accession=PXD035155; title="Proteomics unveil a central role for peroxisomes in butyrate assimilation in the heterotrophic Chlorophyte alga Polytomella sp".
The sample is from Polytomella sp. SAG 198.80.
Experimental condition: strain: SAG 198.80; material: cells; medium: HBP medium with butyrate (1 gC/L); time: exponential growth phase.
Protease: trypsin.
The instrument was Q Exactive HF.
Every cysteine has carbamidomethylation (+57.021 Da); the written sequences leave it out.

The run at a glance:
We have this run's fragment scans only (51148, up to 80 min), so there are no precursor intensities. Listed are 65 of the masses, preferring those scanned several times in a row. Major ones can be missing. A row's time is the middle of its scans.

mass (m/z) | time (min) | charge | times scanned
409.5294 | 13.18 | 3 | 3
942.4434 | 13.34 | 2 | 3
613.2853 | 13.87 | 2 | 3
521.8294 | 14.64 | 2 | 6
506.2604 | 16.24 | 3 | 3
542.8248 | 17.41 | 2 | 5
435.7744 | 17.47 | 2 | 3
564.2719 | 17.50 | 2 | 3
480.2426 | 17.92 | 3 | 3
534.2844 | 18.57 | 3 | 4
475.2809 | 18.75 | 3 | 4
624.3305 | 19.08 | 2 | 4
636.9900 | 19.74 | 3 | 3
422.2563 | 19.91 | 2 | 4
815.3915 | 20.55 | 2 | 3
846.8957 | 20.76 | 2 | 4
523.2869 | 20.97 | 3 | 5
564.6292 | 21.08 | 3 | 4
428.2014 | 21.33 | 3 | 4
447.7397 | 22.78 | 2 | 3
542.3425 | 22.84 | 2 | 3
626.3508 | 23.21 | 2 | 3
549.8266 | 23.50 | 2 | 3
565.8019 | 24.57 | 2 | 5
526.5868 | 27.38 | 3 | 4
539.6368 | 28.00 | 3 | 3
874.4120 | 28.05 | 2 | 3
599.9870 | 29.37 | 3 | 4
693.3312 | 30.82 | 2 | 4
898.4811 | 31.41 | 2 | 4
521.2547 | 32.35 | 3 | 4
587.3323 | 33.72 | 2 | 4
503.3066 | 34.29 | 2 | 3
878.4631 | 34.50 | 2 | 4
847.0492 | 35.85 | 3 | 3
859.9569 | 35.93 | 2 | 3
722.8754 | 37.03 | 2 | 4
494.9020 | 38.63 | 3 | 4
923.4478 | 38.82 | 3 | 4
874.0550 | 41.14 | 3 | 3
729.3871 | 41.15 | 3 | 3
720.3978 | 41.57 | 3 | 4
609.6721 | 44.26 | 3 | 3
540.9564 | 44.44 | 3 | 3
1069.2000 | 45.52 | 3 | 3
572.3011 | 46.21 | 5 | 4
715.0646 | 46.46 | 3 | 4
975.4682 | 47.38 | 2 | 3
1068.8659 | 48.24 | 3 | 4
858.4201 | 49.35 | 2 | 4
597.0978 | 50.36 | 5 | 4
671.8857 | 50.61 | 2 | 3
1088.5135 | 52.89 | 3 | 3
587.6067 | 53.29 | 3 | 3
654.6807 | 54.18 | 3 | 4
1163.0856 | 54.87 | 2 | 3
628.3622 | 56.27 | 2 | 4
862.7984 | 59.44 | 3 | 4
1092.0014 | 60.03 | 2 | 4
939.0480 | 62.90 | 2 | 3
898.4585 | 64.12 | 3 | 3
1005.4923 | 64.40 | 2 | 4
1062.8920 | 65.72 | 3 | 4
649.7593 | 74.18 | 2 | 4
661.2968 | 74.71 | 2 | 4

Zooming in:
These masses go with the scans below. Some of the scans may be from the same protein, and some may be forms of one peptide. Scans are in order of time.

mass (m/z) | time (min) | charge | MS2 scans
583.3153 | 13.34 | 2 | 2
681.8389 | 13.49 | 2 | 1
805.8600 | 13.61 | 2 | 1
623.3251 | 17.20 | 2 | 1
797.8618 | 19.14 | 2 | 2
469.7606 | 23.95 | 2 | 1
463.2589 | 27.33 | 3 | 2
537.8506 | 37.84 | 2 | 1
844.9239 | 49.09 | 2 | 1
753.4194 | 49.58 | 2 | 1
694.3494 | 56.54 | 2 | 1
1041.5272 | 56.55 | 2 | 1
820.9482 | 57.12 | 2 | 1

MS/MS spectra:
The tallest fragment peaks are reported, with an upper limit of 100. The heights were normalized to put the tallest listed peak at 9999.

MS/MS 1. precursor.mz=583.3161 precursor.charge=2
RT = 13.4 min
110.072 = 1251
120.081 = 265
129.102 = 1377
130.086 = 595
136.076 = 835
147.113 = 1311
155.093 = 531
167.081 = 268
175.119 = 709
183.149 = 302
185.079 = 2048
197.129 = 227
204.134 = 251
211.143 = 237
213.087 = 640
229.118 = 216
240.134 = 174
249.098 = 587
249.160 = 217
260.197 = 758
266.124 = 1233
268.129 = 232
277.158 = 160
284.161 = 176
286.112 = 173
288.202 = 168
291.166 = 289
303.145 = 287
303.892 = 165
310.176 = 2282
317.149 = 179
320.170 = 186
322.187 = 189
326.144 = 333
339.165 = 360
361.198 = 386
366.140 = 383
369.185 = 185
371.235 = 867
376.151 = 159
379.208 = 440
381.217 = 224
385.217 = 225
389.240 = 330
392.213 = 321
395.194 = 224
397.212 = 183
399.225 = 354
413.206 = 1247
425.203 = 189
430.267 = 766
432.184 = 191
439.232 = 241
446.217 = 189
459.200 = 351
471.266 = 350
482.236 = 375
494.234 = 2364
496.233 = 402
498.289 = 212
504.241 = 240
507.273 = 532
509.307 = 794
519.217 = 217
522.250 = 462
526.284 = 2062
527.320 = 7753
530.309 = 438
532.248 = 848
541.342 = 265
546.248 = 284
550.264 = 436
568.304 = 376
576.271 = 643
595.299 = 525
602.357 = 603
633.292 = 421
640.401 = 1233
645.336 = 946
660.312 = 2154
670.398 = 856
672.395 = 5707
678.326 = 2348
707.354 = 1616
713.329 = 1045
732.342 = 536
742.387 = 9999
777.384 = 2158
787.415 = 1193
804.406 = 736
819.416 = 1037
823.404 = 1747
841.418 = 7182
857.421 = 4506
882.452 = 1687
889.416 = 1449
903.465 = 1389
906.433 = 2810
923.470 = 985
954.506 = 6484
Sequences that fit:
1. HQIDPSVELK (0.99)
Explained peaks: {"110.072": "imm(H)", "129.102": "y1-H2O", "130.086": "y1-NH3", "147.113": "y1", "249.098": "b2-NH3", "260.197": "y2", "266.124": "b2", "284.161": "internal-PSV", "361.198": "b3-H2O", "379.208": "b3", "389.240": "y3", "413.206": "internal-IDPS", "494.234": "b4", "526.284": "internal-PSVEL", "660.312": "b6-H2O", "672.395": "y6", "678.326": "b6", "777.384": "b7", "787.415": "y7", "906.433": "b8"}

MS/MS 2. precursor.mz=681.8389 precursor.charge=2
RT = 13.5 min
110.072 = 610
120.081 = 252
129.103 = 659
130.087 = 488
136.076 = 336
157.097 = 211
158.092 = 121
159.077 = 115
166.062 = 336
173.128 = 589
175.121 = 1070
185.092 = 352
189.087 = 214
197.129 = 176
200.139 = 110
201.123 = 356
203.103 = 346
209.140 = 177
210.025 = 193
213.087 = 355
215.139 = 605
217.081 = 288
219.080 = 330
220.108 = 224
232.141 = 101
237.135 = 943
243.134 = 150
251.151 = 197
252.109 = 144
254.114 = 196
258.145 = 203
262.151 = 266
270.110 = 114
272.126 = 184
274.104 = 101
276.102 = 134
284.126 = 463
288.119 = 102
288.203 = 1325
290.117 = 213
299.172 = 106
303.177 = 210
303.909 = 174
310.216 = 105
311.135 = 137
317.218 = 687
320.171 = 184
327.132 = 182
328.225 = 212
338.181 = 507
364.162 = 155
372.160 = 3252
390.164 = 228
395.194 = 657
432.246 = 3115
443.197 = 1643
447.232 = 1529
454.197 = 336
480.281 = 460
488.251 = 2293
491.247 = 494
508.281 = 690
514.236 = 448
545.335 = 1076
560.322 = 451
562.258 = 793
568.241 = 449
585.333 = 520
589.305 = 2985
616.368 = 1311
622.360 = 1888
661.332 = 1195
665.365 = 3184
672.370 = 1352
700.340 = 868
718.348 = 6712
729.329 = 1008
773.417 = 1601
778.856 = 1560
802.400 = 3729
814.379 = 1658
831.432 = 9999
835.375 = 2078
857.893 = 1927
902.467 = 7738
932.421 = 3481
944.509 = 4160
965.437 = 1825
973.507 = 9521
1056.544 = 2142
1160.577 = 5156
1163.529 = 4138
Sequences that fit:
1. ELM[+15.9949]AAIETGQQR (0.99)
Explained peaks: {"158.092": "y1-NH3", "159.077": "internal-TG", "175.121": "y1", "215.139": "a2", "219.080": "internal-M[+15.9949]A", "243.134": "b2", "270.110": "internal-ETG-H2O", "288.119": "internal-ETG", "290.117": "internal-M[+15.9949]AA", "303.177": "y2", "372.160": "b3-H2O", "443.197": "b4-H2O", "514.236": "b5-H2O", "589.305": "y5", "700.340": "y6-H2O", "718.348": "y6", "831.432": "y7", "902.467": "y8", "973.507": "y9", "1056.544": "y10-CH4SO"}

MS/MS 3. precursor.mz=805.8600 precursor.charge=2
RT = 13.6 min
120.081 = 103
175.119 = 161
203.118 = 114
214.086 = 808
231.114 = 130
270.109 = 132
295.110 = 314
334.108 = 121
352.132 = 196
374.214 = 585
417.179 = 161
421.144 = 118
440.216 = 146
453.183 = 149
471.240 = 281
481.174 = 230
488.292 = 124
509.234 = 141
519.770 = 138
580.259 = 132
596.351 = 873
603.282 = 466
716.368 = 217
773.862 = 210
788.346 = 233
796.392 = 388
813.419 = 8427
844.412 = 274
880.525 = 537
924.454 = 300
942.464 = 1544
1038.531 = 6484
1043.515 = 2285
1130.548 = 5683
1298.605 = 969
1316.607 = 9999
Sequences that fit:
1. FM[+15.9949]GESTEPLNDAQR (0.99)
Explained peaks: {"120.081": "imm(F)", "175.119": "y1", "231.114": "b2-CH4SO", "295.110": "b2", "334.108": "internal-M[+15.9949]GE", "352.132": "b3", "374.214": "y3", "417.179": "b4-CH4SO", "440.216": "internal-PLND", "453.183": "a4", "481.174": "b4", "603.282": "y5", "716.368": "y6", "773.862": "p-CH4SO 2+", "796.392": "y7-NH3", "813.419": "y7", "924.454": "y8-H2O", "942.464": "y8", "1043.515": "y9", "1130.548": "y10", "1298.605": "y12-H2O", "1316.607": "y12"}

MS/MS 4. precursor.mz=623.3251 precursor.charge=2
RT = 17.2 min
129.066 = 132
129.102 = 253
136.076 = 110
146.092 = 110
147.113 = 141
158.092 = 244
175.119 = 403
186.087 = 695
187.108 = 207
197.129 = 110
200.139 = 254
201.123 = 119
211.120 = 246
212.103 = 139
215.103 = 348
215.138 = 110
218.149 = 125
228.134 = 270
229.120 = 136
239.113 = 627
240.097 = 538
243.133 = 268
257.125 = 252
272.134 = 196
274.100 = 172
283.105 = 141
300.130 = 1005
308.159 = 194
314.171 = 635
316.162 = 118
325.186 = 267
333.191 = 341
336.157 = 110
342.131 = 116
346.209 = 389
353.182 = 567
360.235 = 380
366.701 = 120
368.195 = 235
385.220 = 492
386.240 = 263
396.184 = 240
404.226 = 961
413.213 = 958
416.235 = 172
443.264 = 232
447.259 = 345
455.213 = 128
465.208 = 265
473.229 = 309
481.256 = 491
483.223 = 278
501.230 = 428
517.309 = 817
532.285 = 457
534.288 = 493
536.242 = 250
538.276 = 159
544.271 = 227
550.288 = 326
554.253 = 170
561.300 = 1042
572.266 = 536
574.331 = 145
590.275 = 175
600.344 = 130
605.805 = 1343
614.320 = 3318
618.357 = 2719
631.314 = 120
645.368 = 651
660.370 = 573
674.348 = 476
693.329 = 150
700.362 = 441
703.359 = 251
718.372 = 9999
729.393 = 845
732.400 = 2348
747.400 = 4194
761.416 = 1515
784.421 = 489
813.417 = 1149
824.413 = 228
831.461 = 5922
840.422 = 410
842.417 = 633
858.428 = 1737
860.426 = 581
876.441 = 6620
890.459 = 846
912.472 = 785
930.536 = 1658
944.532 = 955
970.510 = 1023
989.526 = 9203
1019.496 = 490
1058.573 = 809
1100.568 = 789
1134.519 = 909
Sequences that fit:
1. QQLEETLASAR (0.99)
Explained peaks: {"158.092": "y1-NH3", "175.119": "y1", "197.129": "internal-TL-H2O", "215.138": "internal-TL", "239.113": "b2-H2O", "240.097": "b2-NH3", "243.133": "internal-LE", "257.125": "b2", "316.162": "y3-NH3", "333.191": "y3", "353.182": "b3-NH3", "404.226": "y4", "517.309": "y5", "550.288": "y10-H2O 2+", "600.344": "y6-H2O", "614.320": "p-H2O 2+", "618.357": "y6", "729.393": "y7-H2O", "747.400": "y7", "824.413": "b7-H2O", "858.428": "y8-H2O", "876.441": "y8", "989.526": "y9", "1100.568": "y10-NH3"}

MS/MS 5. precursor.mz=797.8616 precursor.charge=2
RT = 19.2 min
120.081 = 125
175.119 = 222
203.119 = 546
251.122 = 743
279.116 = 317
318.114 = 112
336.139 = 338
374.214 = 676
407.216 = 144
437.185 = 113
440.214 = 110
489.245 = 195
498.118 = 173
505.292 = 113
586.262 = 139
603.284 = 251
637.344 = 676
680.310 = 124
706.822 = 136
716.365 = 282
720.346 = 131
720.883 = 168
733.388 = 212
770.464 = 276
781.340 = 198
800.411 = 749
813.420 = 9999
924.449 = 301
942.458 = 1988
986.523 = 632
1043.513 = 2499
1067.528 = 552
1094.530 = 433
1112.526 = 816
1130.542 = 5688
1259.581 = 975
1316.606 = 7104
Against scan 3, this peptide measures about 16.00 Da lighter. Shared peaks include scan 3's y3, y5, y6, y7, y8, y9, y10 and y12. Moved by the same mass: scan 3's b2 to 279.116, b3 to 336.139.
Sequences that fit:
1. FMGESTEPLNDAQR (0.99)
Explained peaks: {"120.081": "imm(F)", "175.119": "y1", "251.122": "a2", "279.116": "b2", "318.114": "internal-MGE", "336.139": "b3", "374.214": "y3", "407.216": "y7 2+", "440.214": "internal-PLND", "489.245": "y4", "586.262": "y5-NH3", "603.284": "y5", "716.365": "y6", "813.420": "y7", "924.449": "y8-H2O", "942.458": "y8", "1043.513": "y9", "1112.526": "y10-H2O", "1130.542": "y10", "1259.581": "y11", "1316.606": "y12"}

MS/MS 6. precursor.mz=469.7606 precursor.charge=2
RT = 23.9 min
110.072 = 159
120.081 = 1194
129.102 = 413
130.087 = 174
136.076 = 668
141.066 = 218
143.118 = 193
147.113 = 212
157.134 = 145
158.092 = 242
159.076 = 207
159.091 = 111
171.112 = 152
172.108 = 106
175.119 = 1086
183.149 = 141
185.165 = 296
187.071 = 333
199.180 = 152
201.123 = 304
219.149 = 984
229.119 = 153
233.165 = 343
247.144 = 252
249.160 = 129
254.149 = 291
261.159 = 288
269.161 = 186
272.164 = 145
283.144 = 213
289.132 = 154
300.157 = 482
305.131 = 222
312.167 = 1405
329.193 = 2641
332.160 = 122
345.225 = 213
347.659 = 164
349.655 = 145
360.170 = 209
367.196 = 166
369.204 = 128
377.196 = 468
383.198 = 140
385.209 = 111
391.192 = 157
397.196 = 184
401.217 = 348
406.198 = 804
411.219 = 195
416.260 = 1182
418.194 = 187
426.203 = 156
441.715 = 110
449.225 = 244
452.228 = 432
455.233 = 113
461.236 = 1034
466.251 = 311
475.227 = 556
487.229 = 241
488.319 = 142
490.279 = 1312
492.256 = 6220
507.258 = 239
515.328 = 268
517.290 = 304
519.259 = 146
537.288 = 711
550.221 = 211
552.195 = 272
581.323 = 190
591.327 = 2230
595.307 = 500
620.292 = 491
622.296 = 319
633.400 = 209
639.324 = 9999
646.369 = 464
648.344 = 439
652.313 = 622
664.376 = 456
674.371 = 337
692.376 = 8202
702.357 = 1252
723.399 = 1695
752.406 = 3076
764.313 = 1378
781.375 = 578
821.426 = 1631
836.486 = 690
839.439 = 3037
Sequences that fit:
1. VFTTLAMR (0.99)
Explained peaks: {"120.081": "imm(F)", "158.092": "y1-NH3", "175.119": "y1", "219.149": "a2", "247.144": "b2", "289.132": "y2-NH3", "360.170": "y3-NH3", "377.196": "y3", "411.219": "y7-H2O 2+", "490.279": "y4", "591.327": "y5", "674.371": "y6-H2O", "692.376": "y6", "821.426": "y7-H2O", "839.439": "y7"}

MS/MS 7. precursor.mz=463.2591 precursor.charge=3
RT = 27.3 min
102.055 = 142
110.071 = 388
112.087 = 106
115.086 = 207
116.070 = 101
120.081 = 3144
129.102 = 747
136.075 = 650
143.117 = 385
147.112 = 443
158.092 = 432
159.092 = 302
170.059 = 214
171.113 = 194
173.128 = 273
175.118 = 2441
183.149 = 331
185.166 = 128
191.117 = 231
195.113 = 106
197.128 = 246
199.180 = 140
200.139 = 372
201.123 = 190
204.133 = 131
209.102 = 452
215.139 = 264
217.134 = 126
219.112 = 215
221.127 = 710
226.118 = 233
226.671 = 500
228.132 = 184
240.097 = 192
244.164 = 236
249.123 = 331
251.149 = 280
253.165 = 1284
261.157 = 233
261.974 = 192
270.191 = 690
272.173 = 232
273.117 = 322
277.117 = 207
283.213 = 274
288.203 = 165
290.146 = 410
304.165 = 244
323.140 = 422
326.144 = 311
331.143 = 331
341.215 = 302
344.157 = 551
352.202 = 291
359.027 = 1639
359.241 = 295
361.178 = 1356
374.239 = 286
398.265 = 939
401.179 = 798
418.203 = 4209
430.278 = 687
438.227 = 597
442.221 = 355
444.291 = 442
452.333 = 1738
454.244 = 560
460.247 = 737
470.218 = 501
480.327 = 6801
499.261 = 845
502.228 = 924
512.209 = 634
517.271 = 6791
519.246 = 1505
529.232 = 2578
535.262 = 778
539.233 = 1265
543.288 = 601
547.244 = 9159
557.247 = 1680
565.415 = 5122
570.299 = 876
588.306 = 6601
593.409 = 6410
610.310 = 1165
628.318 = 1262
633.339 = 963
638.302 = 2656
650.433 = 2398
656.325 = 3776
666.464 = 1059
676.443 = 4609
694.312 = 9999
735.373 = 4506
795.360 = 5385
Sequences that fit:
1. IRPLLTFEQDR (0.99)
Explained peaks: {"102.055": "imm(E)", "112.087": "imm(R-NH3)", "120.081": "imm(F)", "158.092": "y1-NH3", "175.118": "y1", "197.128": "internal-LT-H2O", "215.139": "internal-LT", "221.127": "internal-TF-CO", "249.123": "internal-TF", "253.165": "b2-NH3", "270.191": "b2", "273.117": "y2-NH3", "277.117": "internal-FE", "288.203": "b5-H2O 2+", "290.146": "y2", "401.179": "y3-NH3", "418.203": "y3", "452.333": "a4", "480.327": "b4", "529.232": "y4-H2O", "547.244": "y4", "565.415": "a5", "593.409": "b5", "676.443": "b6-H2O", "694.312": "y5", "795.360": "y6"}

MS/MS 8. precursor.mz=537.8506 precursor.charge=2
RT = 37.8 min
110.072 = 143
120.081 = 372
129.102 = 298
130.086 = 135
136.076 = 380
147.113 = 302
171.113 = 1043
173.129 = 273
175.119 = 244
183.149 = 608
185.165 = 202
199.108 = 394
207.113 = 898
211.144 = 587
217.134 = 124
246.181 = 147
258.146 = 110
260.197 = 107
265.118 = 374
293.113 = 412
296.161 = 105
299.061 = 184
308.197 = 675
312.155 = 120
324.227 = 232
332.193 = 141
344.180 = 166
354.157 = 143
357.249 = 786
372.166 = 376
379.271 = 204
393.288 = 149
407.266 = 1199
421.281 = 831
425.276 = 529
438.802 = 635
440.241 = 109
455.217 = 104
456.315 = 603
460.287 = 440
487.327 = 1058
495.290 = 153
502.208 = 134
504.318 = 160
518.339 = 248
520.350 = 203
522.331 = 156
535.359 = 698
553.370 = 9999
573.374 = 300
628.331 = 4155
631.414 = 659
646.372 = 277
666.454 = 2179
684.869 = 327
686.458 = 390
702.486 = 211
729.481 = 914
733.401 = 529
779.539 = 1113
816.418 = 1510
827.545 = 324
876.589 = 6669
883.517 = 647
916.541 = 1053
Sequences that fit:
1. TPPLLPPLVK (0.99)
Explained peaks: {"129.102": "y1-H2O", "130.086": "y1-NH3", "147.113": "y1", "171.113": "a2", "183.149": "internal-PL-CO", "199.108": "b2", "211.144": "internal-PL", "246.181": "y2", "296.161": "b3", "308.197": "internal-PPL", "324.227": "internal-PLL", "407.266": "internal-PPLV", "421.281": "internal-PPLL", "438.802": "y8 2+", "456.315": "y4", "487.327": "y9 2+", "504.318": "b5-H2O", "522.331": "b5", "553.370": "y5", "631.414": "internal-PLLPPL", "666.454": "y6", "779.539": "y7", "876.589": "y8"}

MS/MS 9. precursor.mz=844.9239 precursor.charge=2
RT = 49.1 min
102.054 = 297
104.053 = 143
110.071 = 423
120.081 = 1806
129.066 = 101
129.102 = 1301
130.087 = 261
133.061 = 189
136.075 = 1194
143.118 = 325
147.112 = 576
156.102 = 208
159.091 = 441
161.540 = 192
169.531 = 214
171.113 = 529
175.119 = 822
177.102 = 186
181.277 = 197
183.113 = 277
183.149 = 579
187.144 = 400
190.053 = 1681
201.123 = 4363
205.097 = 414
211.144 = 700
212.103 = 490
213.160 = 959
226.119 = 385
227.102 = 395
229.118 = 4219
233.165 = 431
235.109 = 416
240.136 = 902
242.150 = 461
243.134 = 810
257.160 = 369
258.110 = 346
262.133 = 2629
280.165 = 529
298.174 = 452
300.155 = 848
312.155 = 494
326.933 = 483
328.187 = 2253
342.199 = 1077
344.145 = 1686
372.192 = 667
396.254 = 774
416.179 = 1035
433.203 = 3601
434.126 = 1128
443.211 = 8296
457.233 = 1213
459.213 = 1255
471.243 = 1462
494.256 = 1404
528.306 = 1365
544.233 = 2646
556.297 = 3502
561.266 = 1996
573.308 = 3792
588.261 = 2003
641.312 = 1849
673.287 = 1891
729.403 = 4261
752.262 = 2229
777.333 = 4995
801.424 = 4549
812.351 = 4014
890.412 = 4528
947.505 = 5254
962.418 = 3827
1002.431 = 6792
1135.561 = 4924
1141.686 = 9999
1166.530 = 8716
Sequences that fit:
1. DIVDLLEISEQKDGN with an M+1 precursor (0.99)
Explained peaks: {"102.054": "imm(E)", "133.061": "y1", "201.123": "a2", "229.118": "b2", "328.187": "b3", "342.199": "internal-DLL", "416.179": "y4-NH3", "433.203": "y4", "443.211": "b4", "471.243": "internal-DLLE", "528.306": "a5", "544.233": "y5-NH3", "556.297": "b5", "561.266": "y5", "673.287": "y6-NH3", "777.333": "y7", "890.412": "y8", "1002.431": "y9-NH3"}

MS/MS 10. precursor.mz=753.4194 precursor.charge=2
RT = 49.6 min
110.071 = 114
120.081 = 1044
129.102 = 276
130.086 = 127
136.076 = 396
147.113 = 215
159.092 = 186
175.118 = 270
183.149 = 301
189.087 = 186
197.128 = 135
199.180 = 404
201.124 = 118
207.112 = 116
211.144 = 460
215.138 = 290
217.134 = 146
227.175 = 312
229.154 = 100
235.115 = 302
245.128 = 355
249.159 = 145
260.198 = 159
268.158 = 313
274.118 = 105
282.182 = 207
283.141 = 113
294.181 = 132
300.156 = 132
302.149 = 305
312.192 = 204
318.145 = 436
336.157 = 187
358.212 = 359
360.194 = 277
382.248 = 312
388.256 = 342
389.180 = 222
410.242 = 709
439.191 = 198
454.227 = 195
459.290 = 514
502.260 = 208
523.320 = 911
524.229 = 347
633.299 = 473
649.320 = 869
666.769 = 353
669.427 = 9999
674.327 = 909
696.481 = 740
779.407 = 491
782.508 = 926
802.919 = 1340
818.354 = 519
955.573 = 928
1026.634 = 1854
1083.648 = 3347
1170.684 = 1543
Sequences that fit:
1. TSFSGPFIPLAQLK (0.99)
Explained peaks: {"120.081": "imm(F)", "129.102": "y1-H2O", "130.086": "y1-NH3", "147.113": "y1", "183.149": "internal-IP-CO", "189.087": "b2", "211.144": "internal-IP", "217.134": "internal-PF-CO", "245.128": "internal-PF", "260.198": "y2", "282.182": "internal-PLA", "302.149": "internal-GPF", "318.145": "b3-H2O", "336.157": "b3", "358.212": "internal-PFI", "388.256": "y3", "389.180": "internal-FSGP", "410.242": "internal-PLAQ", "459.290": "y4", "523.320": "internal-PLAQL", "669.427": "y6", "782.508": "y7", "1026.634": "y9", "1083.648": "y10", "1170.684": "y11"}

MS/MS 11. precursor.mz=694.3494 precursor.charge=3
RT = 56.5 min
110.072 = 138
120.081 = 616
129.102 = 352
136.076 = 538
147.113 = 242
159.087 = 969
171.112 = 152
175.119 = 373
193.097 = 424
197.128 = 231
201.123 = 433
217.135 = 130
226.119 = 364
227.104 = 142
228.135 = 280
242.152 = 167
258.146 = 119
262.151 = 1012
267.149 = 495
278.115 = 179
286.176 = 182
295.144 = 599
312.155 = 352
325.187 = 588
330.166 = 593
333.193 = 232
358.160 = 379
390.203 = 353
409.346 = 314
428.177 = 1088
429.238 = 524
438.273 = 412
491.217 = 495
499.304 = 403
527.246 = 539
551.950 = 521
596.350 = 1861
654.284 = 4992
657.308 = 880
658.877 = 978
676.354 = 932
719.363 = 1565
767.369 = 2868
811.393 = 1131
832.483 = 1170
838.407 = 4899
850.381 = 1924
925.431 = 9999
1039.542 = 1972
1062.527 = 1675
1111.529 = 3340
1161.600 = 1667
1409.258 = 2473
Sequences that fit:
1. ISEIVDELASVSALYNDSR (0.99)
Explained peaks: {"136.076": "imm(Y)", "175.119": "y1", "201.123": "b2", "258.146": "internal-ASV", "262.151": "y2", "278.115": "internal-YN", "312.155": "b3-H2O", "330.166": "b3", "358.160": "internal-DEL", "429.238": "internal-SEIV", "491.217": "y4", "654.284": "y5", "767.369": "y6", "811.393": "y15-NH3 2+", "838.407": "y7", "925.431": "y8", "1111.529": "y10"}

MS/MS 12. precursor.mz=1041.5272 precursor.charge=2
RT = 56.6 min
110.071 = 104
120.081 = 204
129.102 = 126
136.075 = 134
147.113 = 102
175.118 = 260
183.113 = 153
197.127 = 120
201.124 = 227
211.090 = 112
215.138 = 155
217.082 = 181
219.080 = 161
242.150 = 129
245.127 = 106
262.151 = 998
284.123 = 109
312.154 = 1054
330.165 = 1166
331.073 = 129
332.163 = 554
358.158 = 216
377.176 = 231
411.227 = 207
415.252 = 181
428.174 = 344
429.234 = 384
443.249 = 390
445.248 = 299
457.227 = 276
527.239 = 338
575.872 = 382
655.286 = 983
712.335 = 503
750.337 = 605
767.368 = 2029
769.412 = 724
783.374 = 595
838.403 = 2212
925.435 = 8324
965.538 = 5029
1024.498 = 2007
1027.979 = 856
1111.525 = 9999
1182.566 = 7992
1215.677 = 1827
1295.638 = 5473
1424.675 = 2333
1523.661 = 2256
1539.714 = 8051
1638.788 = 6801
Sequences that fit:
1. ISEIVDELASVSALYNDSR with an M+1 precursor (0.99)
Explained peaks: {"136.075": "imm(Y)", "175.118": "y1", "183.113": "b2-H2O", "201.124": "b2", "217.082": "internal-SE", "245.127": "y2-NH3", "262.151": "y2", "312.154": "b3-H2O", "330.165": "b3", "358.158": "internal-DEL", "377.176": "y3", "415.252": "a4", "429.234": "internal-SEIV", "443.249": "b4", "457.227": "internal-EIVD", "750.337": "y6-NH3", "767.368": "y6", "838.403": "y7", "925.435": "y8", "1024.498": "y9", "1111.525": "y10", "1182.566": "y11", "1295.638": "y12", "1424.675": "y13", "1539.714": "y14", "1638.788": "y15"}

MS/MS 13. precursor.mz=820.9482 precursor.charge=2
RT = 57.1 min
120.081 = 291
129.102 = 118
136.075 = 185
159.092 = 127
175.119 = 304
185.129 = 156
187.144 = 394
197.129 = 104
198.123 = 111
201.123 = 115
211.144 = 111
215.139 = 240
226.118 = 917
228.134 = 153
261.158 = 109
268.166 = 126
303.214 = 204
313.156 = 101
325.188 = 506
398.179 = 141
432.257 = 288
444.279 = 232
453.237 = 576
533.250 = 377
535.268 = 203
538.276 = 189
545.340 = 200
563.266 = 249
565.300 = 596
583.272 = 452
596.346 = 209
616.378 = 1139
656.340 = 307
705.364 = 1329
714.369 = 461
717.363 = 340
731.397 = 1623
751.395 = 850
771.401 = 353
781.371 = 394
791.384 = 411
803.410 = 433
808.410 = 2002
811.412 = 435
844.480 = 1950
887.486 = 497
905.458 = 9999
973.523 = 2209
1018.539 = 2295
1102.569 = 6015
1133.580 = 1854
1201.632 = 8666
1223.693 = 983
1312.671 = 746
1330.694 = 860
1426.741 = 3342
Sequences that fit:
1. TLPQVEEIDAILSGR (0.99)
Explained peaks: {"175.119": "y1", "187.144": "a2", "197.129": "b2-H2O", "198.123": "internal-PQ-CO", "201.123": "internal-LS", "211.144": "internal-LP", "215.139": "b2", "226.118": "internal-PQ", "228.134": "internal-QV", "325.188": "internal-PQV", "432.257": "y4", "545.340": "y5", "583.272": "internal-PQVEE", "616.378": "y6", "656.340": "y12-H2O 2+", "705.364": "y13-NH3 2+", "714.369": "y7-NH3", "731.397": "y7", "844.480": "y8", "973.523": "y9", "1102.569": "y10", "1201.632": "y11", "1312.671": "y12-NH3", "1426.741": "y13"}
Another precursor seems to contribute: LAACFLDSM[+15.9949]ANLDLPGWGYGIR (3+), giving b2 185.129, b5 563.266, y7 808.410, y8 905.458, y9 1018.539

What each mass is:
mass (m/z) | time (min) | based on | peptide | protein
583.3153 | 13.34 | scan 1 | HQIDPSVELK | 50S ribosomal protein L17 (A0A7S0V9G9)
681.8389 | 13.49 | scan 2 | ELM[+15.9949]AAIETGQQR | Kinesin motor domain-containing protein (A0A7S0Y9G8)
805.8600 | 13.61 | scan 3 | FM[+15.9949]GESTEPLNDAQR | Kinesin motor domain-containing protein (A0A7S0Y9G8)
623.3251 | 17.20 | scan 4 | QQLEETLASAR | Kinesin motor domain-containing protein (A0A7S0Y9G8)
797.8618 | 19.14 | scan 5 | FMGESTEPLNDAQR | Kinesin motor domain-containing protein (A0A7S0Y9G8)
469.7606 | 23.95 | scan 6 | VFTTLAMR | 50S ribosomal protein L17 (A0A7S0V9G9)
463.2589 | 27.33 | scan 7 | IRPLLTFEQDR | Kinesin motor domain-containing protein (A0A7S0Y9G8)
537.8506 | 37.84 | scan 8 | TPPLLPPLVK | 50S ribosomal protein L17 (A0A7S0V9G9)
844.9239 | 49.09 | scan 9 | DIVDLLEISEQKDGN with an M+1 precursor | Kinesin motor domain-containing protein (A0A7S0Y9G8)
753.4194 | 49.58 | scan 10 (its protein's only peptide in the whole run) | TSFSGPFIPLAQLK | Uncharacterized protein (A0A7S0VPK2) (rests on one peptide)
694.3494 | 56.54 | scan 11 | ISEIVDELASVSALYNDSR | Kinesin motor domain-containing protein (A0A7S0Y9G8)
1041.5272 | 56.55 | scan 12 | ISEIVDELASVSALYNDSR with an M+1 precursor | Kinesin motor domain-containing protein (A0A7S0Y9G8)
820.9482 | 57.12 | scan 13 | TLPQVEEIDAILSGR | Kinesin motor domain-containing protein (A0A7S0Y9G8)

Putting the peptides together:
- Scans 1, 6 and 8: 3 peptides of 50S ribosomal protein L17 (PPAR00522_LOCUS12976, A0A7S0V9G9, Polytomella parva). These scans cover residues 91-98 and 155-174 of its 187 residues.
- Scans 2, 3, 4, 5, 7, 9, 11, 12 and 13: 7 peptides of Kinesin motor domain-containing protein (PPAR00522_LOCUS4121, A0A7S0Y9G8, Polytomella parva). These scans cover residues 107-120, 221-235, 636-646, 769-787, 862-872, 1034-1045 and 1216-1230 of its 1230 residues.